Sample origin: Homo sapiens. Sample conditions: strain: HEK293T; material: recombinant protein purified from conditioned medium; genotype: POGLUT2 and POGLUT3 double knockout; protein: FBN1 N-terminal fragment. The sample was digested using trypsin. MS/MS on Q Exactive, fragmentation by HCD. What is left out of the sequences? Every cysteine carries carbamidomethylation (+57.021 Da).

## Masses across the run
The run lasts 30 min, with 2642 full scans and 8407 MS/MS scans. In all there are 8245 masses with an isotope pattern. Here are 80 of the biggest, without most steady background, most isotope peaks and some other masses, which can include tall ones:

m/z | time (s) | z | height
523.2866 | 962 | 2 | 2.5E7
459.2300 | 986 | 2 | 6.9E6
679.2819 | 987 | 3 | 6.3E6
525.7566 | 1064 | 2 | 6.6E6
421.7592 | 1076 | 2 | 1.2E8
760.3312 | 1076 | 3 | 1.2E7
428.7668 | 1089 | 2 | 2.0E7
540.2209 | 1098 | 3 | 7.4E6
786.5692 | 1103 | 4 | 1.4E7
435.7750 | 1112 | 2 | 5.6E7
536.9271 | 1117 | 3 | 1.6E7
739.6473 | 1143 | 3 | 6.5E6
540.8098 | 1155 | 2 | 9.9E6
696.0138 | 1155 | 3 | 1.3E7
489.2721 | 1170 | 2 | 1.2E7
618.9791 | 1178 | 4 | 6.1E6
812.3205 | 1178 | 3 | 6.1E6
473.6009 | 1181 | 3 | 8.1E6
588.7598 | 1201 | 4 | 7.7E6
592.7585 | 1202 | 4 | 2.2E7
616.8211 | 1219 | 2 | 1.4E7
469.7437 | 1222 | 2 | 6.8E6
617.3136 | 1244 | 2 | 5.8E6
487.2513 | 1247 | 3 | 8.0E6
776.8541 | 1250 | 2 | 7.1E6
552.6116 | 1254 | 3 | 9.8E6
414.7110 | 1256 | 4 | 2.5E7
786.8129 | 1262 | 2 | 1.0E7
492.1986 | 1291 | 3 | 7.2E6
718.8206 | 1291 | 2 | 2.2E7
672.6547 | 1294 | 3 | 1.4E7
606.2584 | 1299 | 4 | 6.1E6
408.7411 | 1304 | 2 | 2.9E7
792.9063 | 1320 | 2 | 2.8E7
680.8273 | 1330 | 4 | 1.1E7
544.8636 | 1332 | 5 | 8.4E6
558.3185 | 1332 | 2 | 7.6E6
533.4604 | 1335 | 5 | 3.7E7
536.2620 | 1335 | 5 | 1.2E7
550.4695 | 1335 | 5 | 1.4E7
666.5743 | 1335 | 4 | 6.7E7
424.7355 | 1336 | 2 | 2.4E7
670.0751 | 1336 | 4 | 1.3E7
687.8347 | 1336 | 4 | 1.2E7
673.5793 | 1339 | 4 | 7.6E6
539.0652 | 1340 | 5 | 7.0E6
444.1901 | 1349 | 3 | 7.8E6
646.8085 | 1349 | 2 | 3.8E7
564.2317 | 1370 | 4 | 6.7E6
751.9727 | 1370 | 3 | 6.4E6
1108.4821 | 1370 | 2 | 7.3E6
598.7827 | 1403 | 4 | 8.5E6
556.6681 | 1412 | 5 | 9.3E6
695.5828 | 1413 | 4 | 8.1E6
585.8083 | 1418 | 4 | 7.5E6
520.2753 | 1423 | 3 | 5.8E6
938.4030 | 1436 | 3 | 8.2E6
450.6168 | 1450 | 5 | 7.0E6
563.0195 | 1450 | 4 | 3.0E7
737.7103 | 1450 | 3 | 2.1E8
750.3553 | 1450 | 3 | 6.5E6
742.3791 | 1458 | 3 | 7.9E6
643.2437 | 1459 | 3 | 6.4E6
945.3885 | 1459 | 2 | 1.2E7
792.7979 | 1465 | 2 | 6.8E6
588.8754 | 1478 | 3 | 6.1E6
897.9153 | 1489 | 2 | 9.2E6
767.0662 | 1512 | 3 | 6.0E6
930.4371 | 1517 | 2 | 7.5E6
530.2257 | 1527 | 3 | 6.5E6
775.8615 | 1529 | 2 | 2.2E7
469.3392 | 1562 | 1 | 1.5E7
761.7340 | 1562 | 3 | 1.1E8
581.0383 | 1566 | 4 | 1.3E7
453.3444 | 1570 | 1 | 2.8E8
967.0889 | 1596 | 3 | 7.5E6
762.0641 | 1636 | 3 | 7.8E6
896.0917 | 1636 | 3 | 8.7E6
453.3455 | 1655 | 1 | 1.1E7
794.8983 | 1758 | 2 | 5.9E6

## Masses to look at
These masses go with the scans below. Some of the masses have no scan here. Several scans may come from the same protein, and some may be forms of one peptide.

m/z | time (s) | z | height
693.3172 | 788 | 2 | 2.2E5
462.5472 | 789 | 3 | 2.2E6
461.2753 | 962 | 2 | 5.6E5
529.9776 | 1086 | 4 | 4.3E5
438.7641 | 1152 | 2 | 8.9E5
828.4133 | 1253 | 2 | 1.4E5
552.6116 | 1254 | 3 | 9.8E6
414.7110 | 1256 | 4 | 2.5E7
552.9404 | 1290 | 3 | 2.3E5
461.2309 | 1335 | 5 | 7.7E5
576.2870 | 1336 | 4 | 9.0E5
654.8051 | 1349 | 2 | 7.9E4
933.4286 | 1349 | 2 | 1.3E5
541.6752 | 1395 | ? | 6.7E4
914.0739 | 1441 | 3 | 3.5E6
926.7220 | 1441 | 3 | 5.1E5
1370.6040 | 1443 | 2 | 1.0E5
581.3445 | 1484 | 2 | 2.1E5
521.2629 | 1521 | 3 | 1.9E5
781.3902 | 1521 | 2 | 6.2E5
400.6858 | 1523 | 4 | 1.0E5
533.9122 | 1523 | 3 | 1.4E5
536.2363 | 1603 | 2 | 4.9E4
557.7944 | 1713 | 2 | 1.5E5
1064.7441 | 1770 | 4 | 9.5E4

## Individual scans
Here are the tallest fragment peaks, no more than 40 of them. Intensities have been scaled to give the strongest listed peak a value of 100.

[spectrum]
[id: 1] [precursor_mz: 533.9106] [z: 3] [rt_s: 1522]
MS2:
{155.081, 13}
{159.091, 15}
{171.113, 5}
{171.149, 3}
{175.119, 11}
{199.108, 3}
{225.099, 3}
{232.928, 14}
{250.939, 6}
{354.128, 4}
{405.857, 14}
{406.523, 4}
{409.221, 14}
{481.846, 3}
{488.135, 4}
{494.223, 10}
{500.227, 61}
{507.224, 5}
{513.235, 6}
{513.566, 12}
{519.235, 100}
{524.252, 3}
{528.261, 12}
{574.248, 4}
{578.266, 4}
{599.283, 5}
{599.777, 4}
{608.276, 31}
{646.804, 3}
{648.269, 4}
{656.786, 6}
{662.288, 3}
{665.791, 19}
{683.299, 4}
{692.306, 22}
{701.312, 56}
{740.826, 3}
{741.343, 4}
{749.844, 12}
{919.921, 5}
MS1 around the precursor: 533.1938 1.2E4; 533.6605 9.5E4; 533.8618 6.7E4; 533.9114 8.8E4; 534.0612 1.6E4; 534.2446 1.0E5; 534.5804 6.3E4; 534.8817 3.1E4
Ions assigned: 175.119 is y1 +R, 409.221 is y3 +SF, 528.261 is y9^2+, 608.276 is y10^2+ +C, 665.791 is y11^2+ +D, 701.312 is y12^2+ +A, 749.844 is y13^2+ +P, 500.227 is y13^3+, 199.108 is b2 +TP, 599.283 is y10-H2O^2+, 656.786 is y11-H2O^2+, 692.306 is y12-H2O^2+, 740.826 is y13-H2O^2+, 171.113 is a2
Best candidate: TPADCPVIAIDSFR with a calcium ion in place of two protons (+37.947 Da); the site is not settled
ID confidence: fairly confident, 90%

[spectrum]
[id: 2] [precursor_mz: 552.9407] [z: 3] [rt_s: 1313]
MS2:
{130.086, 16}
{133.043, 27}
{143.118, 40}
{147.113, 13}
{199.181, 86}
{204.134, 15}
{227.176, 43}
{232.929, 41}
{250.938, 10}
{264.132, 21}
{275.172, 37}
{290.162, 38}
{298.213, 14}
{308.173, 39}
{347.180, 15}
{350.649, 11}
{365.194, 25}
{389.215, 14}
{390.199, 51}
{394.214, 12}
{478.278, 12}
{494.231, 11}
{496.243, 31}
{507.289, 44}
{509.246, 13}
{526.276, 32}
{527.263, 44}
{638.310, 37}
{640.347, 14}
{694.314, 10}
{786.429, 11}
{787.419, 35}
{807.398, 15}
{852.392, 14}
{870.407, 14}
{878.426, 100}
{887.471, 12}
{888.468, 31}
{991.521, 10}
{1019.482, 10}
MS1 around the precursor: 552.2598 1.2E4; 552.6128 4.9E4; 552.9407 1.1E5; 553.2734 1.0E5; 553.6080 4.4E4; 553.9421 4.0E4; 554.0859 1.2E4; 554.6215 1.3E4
Ions assigned: 147.113 is y1 +K, 204.134 is y2 +G, 275.172 is y3 +A, 390.199 is y4 +N(deam), 527.263 is y5 +H, 264.132 is y5^2+, 640.347 is y6 +L, 787.419 is y7 +F, 394.214 is y7^2+, 888.468 is y8 +T, 1019.482 is y9 +M, 308.173 is b3 +GLH, 365.194 is b4 +G, 478.278 is b5 +I, 638.310 is b6 +C, 870.407 is b8 +MT, 130.086 is y1-NH3, 290.162 is b3-H2O, 347.180 is b4-H2O, 852.392 is b8-H2O, 143.118 is a2, 133.043 is imm C(cam)
Best candidate: GLHGICMTFLHN(deam)AGK
ID confidence: confident, 98%

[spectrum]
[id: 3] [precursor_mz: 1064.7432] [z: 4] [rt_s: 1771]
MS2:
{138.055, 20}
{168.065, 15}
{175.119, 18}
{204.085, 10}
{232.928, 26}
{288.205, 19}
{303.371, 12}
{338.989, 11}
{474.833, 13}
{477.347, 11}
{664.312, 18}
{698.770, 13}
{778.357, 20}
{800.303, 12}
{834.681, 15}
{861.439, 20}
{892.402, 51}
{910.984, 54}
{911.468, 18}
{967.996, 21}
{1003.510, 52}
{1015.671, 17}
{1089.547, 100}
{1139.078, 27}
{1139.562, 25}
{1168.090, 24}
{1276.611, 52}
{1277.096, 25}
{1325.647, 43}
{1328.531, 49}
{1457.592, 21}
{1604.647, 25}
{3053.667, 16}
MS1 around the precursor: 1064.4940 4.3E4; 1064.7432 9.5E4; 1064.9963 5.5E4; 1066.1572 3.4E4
Ions assigned: 175.119 is y1 +R, 288.205 is y2 +I, 664.312 is y5 +SCE, 778.357 is y6 +N, 892.402 is y7 +N, 1328.531 is y10 +CFE, 1457.592 is y11 +E, 1604.647 is y12 +F, 861.439 is b15^2+, 910.984 is b16^2+ +V, 967.996 is b17^2+ +N, 1003.510 is b18^2+ +A, 1089.547 is b20^2+ +GD, 1139.078 is b21^2+ +V, 1325.647 is b25^2+
Best candidate: GRLSLQNTAEIQHCLVNAGDVGCGVFECFENNSCEIR isolated at M+2
ID confidence: fairly confident, 90%

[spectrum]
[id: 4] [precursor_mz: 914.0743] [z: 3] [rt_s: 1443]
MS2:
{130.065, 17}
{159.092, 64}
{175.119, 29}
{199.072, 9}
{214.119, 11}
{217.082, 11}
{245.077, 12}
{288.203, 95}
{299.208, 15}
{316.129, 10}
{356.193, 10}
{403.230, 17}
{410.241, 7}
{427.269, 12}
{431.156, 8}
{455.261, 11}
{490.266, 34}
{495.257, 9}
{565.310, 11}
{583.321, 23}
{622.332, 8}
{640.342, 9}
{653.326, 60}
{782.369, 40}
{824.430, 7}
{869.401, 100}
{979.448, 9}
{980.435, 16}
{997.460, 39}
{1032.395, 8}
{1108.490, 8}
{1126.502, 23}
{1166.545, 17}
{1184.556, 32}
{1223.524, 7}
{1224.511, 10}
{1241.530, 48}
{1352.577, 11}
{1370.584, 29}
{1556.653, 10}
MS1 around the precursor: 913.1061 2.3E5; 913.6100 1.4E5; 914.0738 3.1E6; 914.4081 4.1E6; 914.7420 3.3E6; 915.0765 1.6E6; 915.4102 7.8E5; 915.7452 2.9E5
Ions assigned: 175.119 is y1 +R, 288.203 is y2 +I, 403.230 is y3 +D, 490.266 is y4 +S, 653.326 is y5 +Y, 782.369 is y6 +E, 869.401 is y7 +S, 997.460 is y8 +Q, 1126.502 is y9 +E, 1241.530 is y10 +D, 1370.584 is y11 +E, 1556.653 is y12 +W, 214.119 is b3 +VGG, 455.261 is b6 +LGA, 583.321 is b7 +Q, 640.342 is b8 +G, 824.430 is b10 +PS, 1184.556 is b14, 979.448 is y8-H2O, 980.435 is y8-NH3, 1108.490 is y9-H2O, 1223.524 is y10-H2O, 1224.511 is y10-NH3, 565.310 is b7-H2O, 622.332 is b8-H2O, 1166.545 is b14-H2O, 427.269 is a6, 199.072 is internal-SE-H2O, 217.082 is internal-SE, 245.077 is internal-ED, 316.129 is internal-EW, 431.156 is internal-WED, 159.092 is imm W
Best candidate: VGGLGAQGPSGSSEWEDEQSEYSDIR
ID confidence: confident, 99%

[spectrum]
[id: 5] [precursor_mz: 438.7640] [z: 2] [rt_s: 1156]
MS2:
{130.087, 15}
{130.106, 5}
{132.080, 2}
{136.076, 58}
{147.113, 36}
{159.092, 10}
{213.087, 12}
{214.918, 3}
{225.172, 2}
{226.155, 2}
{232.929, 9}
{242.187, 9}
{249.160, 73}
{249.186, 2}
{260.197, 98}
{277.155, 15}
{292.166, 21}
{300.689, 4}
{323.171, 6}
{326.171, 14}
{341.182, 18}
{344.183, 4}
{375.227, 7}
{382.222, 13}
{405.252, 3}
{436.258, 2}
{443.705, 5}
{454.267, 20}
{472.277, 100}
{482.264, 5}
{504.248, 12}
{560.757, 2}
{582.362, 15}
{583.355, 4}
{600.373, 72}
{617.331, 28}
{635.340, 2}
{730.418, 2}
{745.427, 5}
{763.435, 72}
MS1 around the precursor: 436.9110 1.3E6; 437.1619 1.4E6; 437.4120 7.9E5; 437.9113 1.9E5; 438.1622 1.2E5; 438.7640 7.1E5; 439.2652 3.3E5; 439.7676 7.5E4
Ions assigned: 147.113 is y1 +K, 260.197 is y2 +L, 375.227 is y3 +D, 472.277 is y4 +P, 635.340 is y5 +Y, 763.435 is y6 +K, 382.222 is y6^2+, 242.187 is b2 +IK, 405.252 is b3 +Y, 617.331 is b5 +PD, 730.418 is b6 +L, 130.087 is y1-NH3, 454.267 is y4-H2O, 745.427 is y6-H2O, 213.087 is internal-PD, 292.166 is internal-KY, 326.171 is internal-PDL, 504.248 is internal-KYPD, 136.076 is imm Y
Best candidate: IKYPDLK
ID confidence: tentative, 40%
Close rivals: IKYDPLK - doubtful, 20%; LPPPPDIK - doubtful, 15%; anything else - doubtful, 25%

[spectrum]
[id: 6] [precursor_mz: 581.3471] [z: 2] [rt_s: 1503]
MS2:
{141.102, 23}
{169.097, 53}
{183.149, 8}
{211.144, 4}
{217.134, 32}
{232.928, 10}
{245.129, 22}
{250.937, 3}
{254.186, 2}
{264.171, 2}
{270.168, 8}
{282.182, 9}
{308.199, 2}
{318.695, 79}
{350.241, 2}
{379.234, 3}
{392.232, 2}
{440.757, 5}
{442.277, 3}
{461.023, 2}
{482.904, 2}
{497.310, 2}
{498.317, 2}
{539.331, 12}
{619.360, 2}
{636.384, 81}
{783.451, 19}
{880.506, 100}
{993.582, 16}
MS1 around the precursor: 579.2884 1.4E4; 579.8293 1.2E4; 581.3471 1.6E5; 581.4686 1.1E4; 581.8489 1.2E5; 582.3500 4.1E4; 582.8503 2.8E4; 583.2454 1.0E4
Ions assigned: 880.506 is y7, 440.757 is y7^2+, 993.582 is y8 +L, 497.310 is y8^2+, 169.097 is b2 +AP, 282.182 is b3 +L, 264.171 is b3-H2O, 141.102 is a2, 254.186 is a3, 183.149 is internal-PL-CO, 211.144 is internal-PL
Best candidate: APLYKTVEIK
ID confidence: tentative, 60%
Close rivals: anything else - tentative, 40%

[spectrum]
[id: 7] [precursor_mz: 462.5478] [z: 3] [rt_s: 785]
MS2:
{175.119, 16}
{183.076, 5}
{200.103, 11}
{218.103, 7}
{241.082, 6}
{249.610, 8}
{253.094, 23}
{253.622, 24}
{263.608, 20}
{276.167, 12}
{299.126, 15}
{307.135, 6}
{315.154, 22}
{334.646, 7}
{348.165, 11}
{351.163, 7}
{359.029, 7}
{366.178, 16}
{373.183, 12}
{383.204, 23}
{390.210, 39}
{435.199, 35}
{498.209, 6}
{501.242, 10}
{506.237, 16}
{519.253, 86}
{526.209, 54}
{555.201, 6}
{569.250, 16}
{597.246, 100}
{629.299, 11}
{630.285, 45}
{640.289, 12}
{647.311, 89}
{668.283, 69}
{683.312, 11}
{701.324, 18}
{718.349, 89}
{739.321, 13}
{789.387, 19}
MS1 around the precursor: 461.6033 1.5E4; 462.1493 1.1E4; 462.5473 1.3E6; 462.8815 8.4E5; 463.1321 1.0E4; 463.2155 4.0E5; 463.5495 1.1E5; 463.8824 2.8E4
Ions assigned: 175.119 is y1 +R, 276.167 is y2 +T, 390.210 is y3 +N, 519.253 is y4 +E, 647.311 is y5 +Q, 718.349 is y6 +A, 789.387 is y7 +A, 253.094 is b2 +HD, 366.178 is b3 +L, 526.209 is b4 +C, 263.608 is b4^2+, 597.246 is b5 +A, 299.126 is b5^2+, 668.283 is b6 +A, 334.646 is b6^2+, 739.321 is b7 +A, 373.183 is y3-NH3, 501.242 is y4-H2O, 629.299 is y5-H2O, 630.285 is y5-NH3, 315.154 is y5-H2O^2+, 701.324 is y6-NH3, 351.163 is y6-NH3^2+, 348.165 is b3-H2O, 569.250 is a5, 640.289 is a6, 200.103 is internal-AQ
Best candidate: HDLCAAAQENTR
ID confidence: confident, 99%

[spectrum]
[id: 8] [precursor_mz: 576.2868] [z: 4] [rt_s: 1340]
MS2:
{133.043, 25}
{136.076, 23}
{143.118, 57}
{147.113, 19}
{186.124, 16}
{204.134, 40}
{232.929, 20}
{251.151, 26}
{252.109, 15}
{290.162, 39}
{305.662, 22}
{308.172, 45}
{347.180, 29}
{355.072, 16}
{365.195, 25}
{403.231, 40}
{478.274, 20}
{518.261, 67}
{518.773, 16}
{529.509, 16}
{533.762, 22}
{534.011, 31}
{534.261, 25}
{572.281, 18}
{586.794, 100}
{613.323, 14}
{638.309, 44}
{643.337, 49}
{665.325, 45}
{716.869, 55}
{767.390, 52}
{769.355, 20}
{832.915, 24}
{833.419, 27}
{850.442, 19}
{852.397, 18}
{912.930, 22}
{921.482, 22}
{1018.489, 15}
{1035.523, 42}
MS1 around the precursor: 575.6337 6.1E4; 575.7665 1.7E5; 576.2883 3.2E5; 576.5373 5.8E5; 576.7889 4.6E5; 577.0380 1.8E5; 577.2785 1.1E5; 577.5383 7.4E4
Relative to scan 2, the neutral mass is about 645.32 Da heavier. Shared peaks include that scan's b3, b4, b5, b6, y1 and y2. Shifted by that mass, divided by the ion's charge: that scan's y4 to 1035.523 (y10 here), y5^2+ to 586.794 (y11^2+ here), y7^2+ to 716.869 (y13^2+ here).
Ions assigned: 147.113 is y1 +K, 204.134 is y2 +G, 403.231 is y4 +AQ, 518.261 is y5 +D, 665.325 is y6 +F, 850.442 is y8 +GK, 921.482 is y9 +A, 1035.523 is y10 +N, 586.794 is y11^2+ +H, 643.337 is y12^2+ +L, 716.869 is y13^2+ +F, 767.390 is y14^2+ +T, 832.915 is y15^2+ +M, 912.930 is y16^2+ +C, 533.762 is y19^4+ +HGI, 308.172 is b3 +GLH, 365.195 is b4 +G, 478.274 is b5 +I, 638.309 is b6 +C, 769.355 is b7 +M, 186.124 is y2-H2O, 833.419 is y8-NH3, 1018.489 is y10-NH3, 290.162 is b3-H2O, 347.180 is b4-H2O, 143.118 is a2, 251.151 is internal-LH, 252.109 is internal-HN, 133.043 is imm C(cam), 534.011 is y19^4+ isotope, 534.261 is y19^4+ 2nd isotope
Best candidate: GLHGICMTFLHNAGKFDAQGK
ID confidence: confident, 99%

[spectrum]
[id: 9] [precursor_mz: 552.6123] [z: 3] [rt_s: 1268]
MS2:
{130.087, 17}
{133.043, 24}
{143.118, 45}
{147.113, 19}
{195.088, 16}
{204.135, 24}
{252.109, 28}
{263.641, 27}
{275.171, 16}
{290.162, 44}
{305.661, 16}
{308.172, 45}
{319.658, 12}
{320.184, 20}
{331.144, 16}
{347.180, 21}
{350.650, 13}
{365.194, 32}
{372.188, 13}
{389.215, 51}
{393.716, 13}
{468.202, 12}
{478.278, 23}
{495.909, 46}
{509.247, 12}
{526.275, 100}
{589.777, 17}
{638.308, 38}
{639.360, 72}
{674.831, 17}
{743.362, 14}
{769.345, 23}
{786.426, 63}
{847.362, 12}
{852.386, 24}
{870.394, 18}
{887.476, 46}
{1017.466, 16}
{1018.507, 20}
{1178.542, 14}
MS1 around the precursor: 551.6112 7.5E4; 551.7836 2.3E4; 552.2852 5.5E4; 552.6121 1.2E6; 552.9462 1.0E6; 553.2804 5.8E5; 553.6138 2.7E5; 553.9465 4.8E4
Compared with scan 2, this peptide measures about 0.99 Da lighter. Recurring here: that scan's b3, b4, b5, b6, b8, y1, y2 and y3. Moved by the same mass, divided by the ion's charge: that scan's y4 to 389.215, y5 to 526.275, y5^2+ to 263.641, y6 to 639.360, y7 to 786.426.
Ions assigned: 147.113 is y1 +K, 204.135 is y2 +G, 275.171 is y3 +A, 389.215 is y4 +N, 526.275 is y5 +H, 263.641 is y5^2+, 639.360 is y6 +L, 320.184 is y6^2+, 786.426 is y7 +F, 393.716 is y7^2+, 887.476 is y8 +T, 1018.507 is y9 +M, 1178.542 is y10 +C, 589.777 is y10^2+, 674.831 is y12^2+ +GI, 743.362 is y13^2+ +H, 495.909 is y13^3+, 308.172 is b3 +GLH, 365.194 is b4 +G, 478.278 is b5 +I, 638.308 is b6 +C, 319.658 is b6^2+, 769.345 is b7 +M, 870.394 is b8 +T, 1017.466 is b9 +F, 130.087 is y1-NH3, 372.188 is y4-NH3, 509.247 is y5-NH3, 290.162 is b3-H2O, 347.180 is b4-H2O, 852.386 is b8-H2O, 143.118 is a2, 195.088 is internal-HG, 252.109 is internal-HN, 331.144 is internal-GIC, 468.202 is internal-HGIC, 133.043 is imm C(cam)
Best candidate: GLHGICMTFLHNAGK
ID confidence: confident, 99%

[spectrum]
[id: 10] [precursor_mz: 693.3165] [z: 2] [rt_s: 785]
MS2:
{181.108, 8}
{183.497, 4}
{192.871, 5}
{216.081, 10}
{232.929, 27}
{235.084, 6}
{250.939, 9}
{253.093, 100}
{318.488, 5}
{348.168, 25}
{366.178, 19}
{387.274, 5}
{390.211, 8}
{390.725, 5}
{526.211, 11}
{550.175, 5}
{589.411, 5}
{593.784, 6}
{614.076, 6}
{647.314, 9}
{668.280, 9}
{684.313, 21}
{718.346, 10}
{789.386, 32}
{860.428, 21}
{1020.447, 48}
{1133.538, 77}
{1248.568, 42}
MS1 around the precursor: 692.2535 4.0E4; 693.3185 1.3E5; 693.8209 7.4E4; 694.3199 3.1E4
The same neutral mass as scan 7, at another charge and at about the same time. The peaks in common include scan 7's b2, b3, b4, b6, y3, y5, y6 and y7.
Ions assigned: 390.211 is y3 +NTR, 647.314 is y5 +QE, 718.346 is y6 +A, 789.386 is y7 +A, 860.428 is y8 +A, 1020.447 is y9 +C, 1133.538 is y10 +L, 1248.568 is y11 +D, 253.093 is b2 +HD, 366.178 is b3 +L, 526.211 is b4 +C, 668.280 is b6 +AA, 235.084 is b2-H2O, 348.168 is b3-H2O, 684.313 is p-H2O^2+
Best candidate: HDLCAAAQENTR
ID confidence: confident, 99%

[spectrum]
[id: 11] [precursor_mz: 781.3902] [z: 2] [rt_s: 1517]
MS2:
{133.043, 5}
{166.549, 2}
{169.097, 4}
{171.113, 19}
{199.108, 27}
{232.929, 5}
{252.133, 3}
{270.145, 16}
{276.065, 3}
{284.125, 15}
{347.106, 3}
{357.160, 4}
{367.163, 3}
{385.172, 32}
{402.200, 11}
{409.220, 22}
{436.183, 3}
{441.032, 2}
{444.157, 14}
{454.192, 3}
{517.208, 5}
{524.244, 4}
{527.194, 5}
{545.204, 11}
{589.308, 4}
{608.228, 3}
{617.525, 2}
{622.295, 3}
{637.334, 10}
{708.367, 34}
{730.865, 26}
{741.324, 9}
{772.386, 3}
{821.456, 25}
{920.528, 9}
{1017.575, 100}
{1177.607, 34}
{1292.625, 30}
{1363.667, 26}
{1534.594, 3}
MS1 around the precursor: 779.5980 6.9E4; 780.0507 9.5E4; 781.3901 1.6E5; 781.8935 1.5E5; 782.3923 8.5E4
Compared with scan 1, the neutral mass is about 37.94 Da lighter. Shared peaks include scan 1's b2 and y3. Moved by the same mass, divided by the ion's charge: that scan's y10^2+ to 589.308, y13^2+ to 730.865.
Ions assigned: 409.220 is y3 +SFR, 524.244 is y4 +D, 637.334 is y5 +I, 708.367 is y6 +A, 821.456 is y7 +I, 920.528 is y8 +V, 1017.575 is y9 +P, 1177.607 is y10 +C, 589.308 is y10^2+, 1292.625 is y11 +D, 1363.667 is y12 +A, 730.865 is y13^2+ +P, 199.108 is b2 +TP, 270.145 is b3 +A, 385.172 is b4 +D, 545.204 is b5 +C, 741.324 is b7 +PV, 252.133 is b3-H2O, 367.163 is b4-H2O, 527.194 is b5-H2O, 171.113 is a2, 517.208 is a5, 772.386 is p-H2O^2+, 169.097 is internal-PA, 276.065 is internal-DC, 284.125 is internal-PAD, 357.160 is internal-CPV, 444.157 is internal-PADC, 133.043 is imm C(cam)
Best candidate: TPADCPVIAIDSFR
ID confidence: confident, 99%

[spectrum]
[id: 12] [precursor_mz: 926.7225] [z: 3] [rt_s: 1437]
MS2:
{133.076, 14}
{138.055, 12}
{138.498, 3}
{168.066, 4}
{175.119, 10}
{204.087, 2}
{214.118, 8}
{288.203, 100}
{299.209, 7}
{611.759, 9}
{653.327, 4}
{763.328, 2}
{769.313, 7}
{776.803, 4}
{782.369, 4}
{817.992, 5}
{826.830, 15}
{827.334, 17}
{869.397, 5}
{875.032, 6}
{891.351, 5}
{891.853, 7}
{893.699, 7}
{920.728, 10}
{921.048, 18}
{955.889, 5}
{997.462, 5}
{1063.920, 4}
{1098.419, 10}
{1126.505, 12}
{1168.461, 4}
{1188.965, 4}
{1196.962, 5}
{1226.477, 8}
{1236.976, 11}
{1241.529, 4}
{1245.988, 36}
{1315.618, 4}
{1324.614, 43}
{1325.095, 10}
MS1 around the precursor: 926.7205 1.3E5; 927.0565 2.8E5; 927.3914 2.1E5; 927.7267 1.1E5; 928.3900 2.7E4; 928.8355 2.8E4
Ions assigned: 175.119 is y1 +R, 288.203 is y2 +I, 653.327 is y5 +YSD, 782.369 is y6 +E, 869.397 is y7 +S, 997.462 is y8 +Q, 1126.505 is y9 +E, 1241.529 is y10 +D, 1098.419 is y19^2+, 1226.477 is y22^2+ +GAQ, 893.699 is y25^3+ +GGL, 214.118 is b3 +VGG, 1188.965 is y21-H2O^2+, 921.048 is p-NH3^3+
Best candidate: VGGLGAQGPSGSSEWEDEQSEYSDIR with a calcium ion in place of two protons (+37.947 Da); the site is not settled
ID confidence: tentative, 40%
Close rivals: anything else - tentative, 60%

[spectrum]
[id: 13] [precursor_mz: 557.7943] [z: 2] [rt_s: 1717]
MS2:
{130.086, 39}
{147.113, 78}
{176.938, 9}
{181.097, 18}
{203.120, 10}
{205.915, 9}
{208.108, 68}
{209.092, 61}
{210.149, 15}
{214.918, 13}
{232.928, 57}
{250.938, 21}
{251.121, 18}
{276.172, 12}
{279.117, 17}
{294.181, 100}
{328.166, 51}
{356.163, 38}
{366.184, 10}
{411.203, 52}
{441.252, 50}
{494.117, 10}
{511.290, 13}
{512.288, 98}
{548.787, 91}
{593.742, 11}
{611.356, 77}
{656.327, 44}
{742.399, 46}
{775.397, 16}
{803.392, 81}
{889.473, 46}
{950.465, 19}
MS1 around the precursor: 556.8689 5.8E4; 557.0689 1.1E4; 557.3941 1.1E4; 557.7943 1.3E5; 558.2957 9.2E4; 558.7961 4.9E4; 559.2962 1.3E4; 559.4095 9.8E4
Ions assigned: 147.113 is y1 +K, 294.181 is y2 +F, 441.252 is y3 +F, 512.288 is y4 +A, 611.356 is y5 +V, 742.399 is y6 +M, 889.473 is y7 +F, 130.086 is y1-NH3, 276.172 is y2-H2O, 208.108 is b2-H2O, 209.092 is b2-NH3, 356.163 is b3-NH3, 656.327 is b6-H2O, 803.392 is b7-H2O, 950.465 is b8-H2O, 548.787 is p-H2O^2+, 251.121 is internal-FM-CO, 279.117 is internal-FM, 366.184 is internal-AFF
Best candidate: QPFMVAFFK
ID confidence: confident, 99%

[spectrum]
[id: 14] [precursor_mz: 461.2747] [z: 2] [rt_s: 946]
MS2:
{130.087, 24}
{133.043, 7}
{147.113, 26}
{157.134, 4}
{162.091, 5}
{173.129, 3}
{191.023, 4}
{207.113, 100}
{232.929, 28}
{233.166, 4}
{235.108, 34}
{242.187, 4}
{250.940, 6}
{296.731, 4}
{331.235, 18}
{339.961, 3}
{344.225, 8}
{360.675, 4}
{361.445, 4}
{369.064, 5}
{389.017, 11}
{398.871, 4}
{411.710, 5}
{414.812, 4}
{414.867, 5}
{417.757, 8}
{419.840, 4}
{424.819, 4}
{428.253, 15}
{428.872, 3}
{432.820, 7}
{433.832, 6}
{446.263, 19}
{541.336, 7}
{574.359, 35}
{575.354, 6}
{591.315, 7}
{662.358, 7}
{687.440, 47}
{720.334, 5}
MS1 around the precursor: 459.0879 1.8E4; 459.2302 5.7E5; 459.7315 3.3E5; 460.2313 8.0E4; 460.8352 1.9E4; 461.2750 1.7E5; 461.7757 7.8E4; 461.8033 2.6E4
Ions assigned: 147.113 is y1 +K, 331.235 is y3 +AL, 446.263 is y4 +D, 574.359 is y5 +K, 687.440 is y6 +I, 344.225 is y6^2+, 417.757 is y7^2+ +F, 235.108 is b2 +SF, 591.315 is b5 +IKD, 662.358 is b6 +A, 130.087 is y1-NH3, 242.187 is y2-H2O, 428.253 is y4-H2O, 207.113 is a2
Best candidate: SFIKDALK
ID confidence: confident, 99%

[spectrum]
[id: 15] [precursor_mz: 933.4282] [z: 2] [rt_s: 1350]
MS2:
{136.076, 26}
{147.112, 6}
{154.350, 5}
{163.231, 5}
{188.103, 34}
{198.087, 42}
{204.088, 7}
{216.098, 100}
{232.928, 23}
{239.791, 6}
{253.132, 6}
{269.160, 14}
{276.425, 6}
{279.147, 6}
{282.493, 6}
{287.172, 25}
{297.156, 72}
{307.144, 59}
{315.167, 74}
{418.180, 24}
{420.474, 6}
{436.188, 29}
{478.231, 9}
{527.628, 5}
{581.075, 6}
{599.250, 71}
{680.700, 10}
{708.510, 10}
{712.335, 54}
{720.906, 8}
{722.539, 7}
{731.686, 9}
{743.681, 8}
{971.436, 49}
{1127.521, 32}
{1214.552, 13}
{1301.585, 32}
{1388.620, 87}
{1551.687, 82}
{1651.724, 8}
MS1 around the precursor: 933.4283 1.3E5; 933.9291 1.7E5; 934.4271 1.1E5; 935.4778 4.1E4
Ions assigned: 147.112 is y1 +K, 307.144 is y2 +C, 436.188 is y3 +E, 599.250 is y4 +Y, 712.335 is y5 +L, 971.436 is y7 +CV, 1127.521 is y9 +GV, 1214.552 is y10 +S, 1301.585 is y11 +S, 1388.620 is y12 +S, 1551.687 is y13 +Y, 216.098 is b2 +NT, 315.167 is b3 +V, 478.231 is b4 +Y, 418.180 is y3-H2O, 198.087 is b2-H2O, 297.156 is b3-H2O, 188.103 is a2, 287.172 is a3, 136.076 is imm Y
Best candidate: NTVYSSSGVCVLYECK
ID confidence: confident, 99%

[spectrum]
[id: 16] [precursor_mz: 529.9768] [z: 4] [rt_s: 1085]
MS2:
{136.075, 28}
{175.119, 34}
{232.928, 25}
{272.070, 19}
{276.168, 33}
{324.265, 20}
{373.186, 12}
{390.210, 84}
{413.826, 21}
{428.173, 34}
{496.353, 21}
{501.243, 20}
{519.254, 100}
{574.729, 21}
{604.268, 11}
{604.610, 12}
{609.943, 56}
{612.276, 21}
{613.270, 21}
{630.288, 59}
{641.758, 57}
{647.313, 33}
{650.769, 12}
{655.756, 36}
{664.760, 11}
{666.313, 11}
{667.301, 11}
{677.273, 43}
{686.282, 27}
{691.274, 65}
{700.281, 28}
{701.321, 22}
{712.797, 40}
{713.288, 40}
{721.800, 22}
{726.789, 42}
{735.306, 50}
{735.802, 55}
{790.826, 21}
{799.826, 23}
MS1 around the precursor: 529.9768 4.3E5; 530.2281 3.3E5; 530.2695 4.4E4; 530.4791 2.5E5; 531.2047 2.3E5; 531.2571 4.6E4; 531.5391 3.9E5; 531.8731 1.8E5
Against scan 7, this peptide measures about 731.26 Da heavier. Shared peaks include scan 7's y1, y2, y3, y4 and y5. Moved by the same mass, divided by the ion's charge: scan 7's b5^2+ to 664.760 (b10^2+ here), b6^2+ to 700.281 (b11^2+ here).
Ions assigned: 175.119 is y1 +R, 276.168 is y2 +T, 390.210 is y3 +N, 519.254 is y4 +E, 647.313 is y5 +Q, 609.943 is y15^3+, 664.760 is b10^2+, 700.281 is b11^2+ +A, 735.802 is b12^2+ +A, 799.826 is b13^2+ +Q, 373.186 is y3-NH3, 501.243 is y4-H2O, 630.288 is y5-NH3, 701.321 is y6-NH3, 272.070 is b2-H2O, 655.756 is b10-H2O^2+, 691.274 is b11-H2O^2+, 726.789 is b12-H2O^2+, 790.826 is b13-H2O^2+, 136.075 is imm Y
Best candidate: ECYLKHDLCAAAQENTR with a calcium ion in place of two protons (+37.947 Da) (unlocalised)
ID confidence: fairly confident, 90%

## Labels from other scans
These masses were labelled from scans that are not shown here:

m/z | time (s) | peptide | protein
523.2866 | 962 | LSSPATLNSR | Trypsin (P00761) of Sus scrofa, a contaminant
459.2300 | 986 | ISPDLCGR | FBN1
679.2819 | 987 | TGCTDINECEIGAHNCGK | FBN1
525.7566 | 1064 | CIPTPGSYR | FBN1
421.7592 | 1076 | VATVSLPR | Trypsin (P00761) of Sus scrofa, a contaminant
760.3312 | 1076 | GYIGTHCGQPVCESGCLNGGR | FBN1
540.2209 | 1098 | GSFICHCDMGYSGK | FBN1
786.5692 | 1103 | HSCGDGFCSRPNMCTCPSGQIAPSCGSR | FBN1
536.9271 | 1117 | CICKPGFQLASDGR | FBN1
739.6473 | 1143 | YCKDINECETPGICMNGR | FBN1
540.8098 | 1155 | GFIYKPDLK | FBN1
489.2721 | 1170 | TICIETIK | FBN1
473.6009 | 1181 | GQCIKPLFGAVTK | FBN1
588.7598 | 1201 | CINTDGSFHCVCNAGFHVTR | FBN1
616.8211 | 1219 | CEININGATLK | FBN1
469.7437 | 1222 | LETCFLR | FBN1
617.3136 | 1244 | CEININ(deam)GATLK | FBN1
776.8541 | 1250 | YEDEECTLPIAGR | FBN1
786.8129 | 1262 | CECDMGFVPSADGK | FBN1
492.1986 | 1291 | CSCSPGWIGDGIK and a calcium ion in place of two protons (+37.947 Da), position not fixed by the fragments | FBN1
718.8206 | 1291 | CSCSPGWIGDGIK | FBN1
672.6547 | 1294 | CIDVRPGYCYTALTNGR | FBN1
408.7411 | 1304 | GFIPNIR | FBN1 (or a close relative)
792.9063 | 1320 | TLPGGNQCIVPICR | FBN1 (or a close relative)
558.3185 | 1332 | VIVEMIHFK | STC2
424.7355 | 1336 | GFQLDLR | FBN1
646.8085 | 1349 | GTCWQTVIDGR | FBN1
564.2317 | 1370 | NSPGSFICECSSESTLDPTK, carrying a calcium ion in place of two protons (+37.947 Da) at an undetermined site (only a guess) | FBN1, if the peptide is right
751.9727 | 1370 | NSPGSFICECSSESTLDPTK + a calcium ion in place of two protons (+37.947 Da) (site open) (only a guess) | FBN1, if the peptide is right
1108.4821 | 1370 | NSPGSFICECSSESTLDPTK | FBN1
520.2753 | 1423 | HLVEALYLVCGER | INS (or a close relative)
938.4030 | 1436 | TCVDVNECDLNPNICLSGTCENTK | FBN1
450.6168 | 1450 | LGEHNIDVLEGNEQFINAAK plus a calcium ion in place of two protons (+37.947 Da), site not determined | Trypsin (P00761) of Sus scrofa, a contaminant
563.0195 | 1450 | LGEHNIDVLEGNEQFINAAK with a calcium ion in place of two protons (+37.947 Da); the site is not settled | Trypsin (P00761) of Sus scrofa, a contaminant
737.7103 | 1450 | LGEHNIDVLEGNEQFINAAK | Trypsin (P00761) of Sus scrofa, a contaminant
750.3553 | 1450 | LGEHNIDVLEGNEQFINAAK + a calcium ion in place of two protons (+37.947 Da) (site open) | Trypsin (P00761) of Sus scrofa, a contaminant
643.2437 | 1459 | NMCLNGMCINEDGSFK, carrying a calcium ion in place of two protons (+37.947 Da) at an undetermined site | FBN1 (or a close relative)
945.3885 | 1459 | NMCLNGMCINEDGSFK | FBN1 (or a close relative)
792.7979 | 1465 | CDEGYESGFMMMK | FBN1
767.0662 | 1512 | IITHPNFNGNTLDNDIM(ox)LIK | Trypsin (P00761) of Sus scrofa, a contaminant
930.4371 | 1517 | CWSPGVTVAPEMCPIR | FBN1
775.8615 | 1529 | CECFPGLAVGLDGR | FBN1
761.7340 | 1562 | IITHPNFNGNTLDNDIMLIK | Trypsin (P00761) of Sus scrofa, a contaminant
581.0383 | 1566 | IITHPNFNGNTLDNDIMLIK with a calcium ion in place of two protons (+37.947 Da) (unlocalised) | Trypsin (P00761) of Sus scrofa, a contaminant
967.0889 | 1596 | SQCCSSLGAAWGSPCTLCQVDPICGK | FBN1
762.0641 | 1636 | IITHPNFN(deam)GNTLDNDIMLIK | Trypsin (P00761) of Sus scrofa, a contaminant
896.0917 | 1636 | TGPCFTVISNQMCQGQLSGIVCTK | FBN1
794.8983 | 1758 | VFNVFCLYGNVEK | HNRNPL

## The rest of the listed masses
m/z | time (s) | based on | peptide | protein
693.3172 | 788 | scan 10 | HDLCAAAQENTR | STC2
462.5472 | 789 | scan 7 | HDLCAAAQENTR | STC2
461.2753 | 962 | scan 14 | SFIKDALK | STC2
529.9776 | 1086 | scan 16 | ECYLKHDLCAAAQENTR, carrying a calcium ion in place of two protons (+37.947 Da) at an undetermined site | STC2
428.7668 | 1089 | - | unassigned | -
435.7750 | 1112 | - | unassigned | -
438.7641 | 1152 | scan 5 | IKYPDLK (only a guess) | -
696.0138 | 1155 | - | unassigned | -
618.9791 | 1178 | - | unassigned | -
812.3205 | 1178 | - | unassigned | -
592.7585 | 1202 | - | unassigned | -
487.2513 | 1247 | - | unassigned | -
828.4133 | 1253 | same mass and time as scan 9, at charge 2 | GLHGICMTFLHNAGK | STC2
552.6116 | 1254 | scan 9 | GLHGICMTFLHNAGK | STC2
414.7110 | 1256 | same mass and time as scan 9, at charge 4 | GLHGICMTFLHNAGK | STC2
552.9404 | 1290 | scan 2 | GLHGICMTFLHN(deam)AGK | STC2
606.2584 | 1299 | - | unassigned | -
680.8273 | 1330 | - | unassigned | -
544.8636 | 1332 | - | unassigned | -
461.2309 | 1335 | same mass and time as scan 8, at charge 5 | GLHGICMTFLHNAGKFDAQGK | STC2
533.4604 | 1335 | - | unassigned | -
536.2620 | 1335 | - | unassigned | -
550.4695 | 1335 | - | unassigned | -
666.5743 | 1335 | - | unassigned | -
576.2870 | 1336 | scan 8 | GLHGICMTFLHNAGKFDAQGK | STC2
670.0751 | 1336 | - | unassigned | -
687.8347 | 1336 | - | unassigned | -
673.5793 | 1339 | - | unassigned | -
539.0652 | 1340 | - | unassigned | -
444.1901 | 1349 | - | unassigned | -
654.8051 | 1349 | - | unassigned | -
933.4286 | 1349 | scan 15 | NTVYSSSGVCVLYECK | NELL2
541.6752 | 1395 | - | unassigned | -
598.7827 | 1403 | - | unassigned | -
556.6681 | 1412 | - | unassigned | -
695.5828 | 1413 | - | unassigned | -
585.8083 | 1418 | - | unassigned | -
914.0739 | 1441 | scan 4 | VGGLGAQGPSGSSEWEDEQSEYSDIR | STC2
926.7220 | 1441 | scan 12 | VGGLGAQGPSGSSEWEDEQSEYSDIR + a calcium ion in place of two protons (+37.947 Da) (site open) (only a guess) | STC2, if the peptide is right
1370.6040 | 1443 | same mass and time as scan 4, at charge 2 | VGGLGAQGPSGSSEWEDEQSEYSDIR | STC2
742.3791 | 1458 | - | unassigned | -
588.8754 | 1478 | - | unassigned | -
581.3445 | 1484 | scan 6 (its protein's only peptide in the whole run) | APLYKTVEIK (uncertain) | ZDHHC5, if the peptide is right (rests on one peptide)
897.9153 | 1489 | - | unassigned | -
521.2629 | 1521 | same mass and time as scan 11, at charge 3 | TPADCPVIAIDSFR | ERP44
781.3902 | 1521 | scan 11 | TPADCPVIAIDSFR | ERP44
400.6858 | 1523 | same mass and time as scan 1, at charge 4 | TPADCPVIAIDSFR with a calcium ion in place of two protons (+37.947 Da) (unlocalised) | ERP44
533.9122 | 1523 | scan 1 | TPADCPVIAIDSFR with a calcium ion in place of two protons (+37.947 Da) (unlocalised) | ERP44
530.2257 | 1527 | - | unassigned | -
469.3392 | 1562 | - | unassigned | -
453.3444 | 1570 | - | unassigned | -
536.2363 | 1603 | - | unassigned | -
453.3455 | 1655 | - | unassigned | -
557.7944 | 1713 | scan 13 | QPFMVAFFK | BMP7 (or a close relative)
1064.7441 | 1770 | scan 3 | GRLSLQNTAEIQHCLVNAGDVGCGVFECFENNSCEIR isolated at M+2 | STC2

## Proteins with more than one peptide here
- Scans 2, 3, 4, 7, 8, 9, 10, 14 and 16: 7 peptides of Stanniocalcin-2 (STC2, O76061). These scans cover residues 43-108, 138-154 and 276-301 of its 302 residues. Scan 12 may belong here too.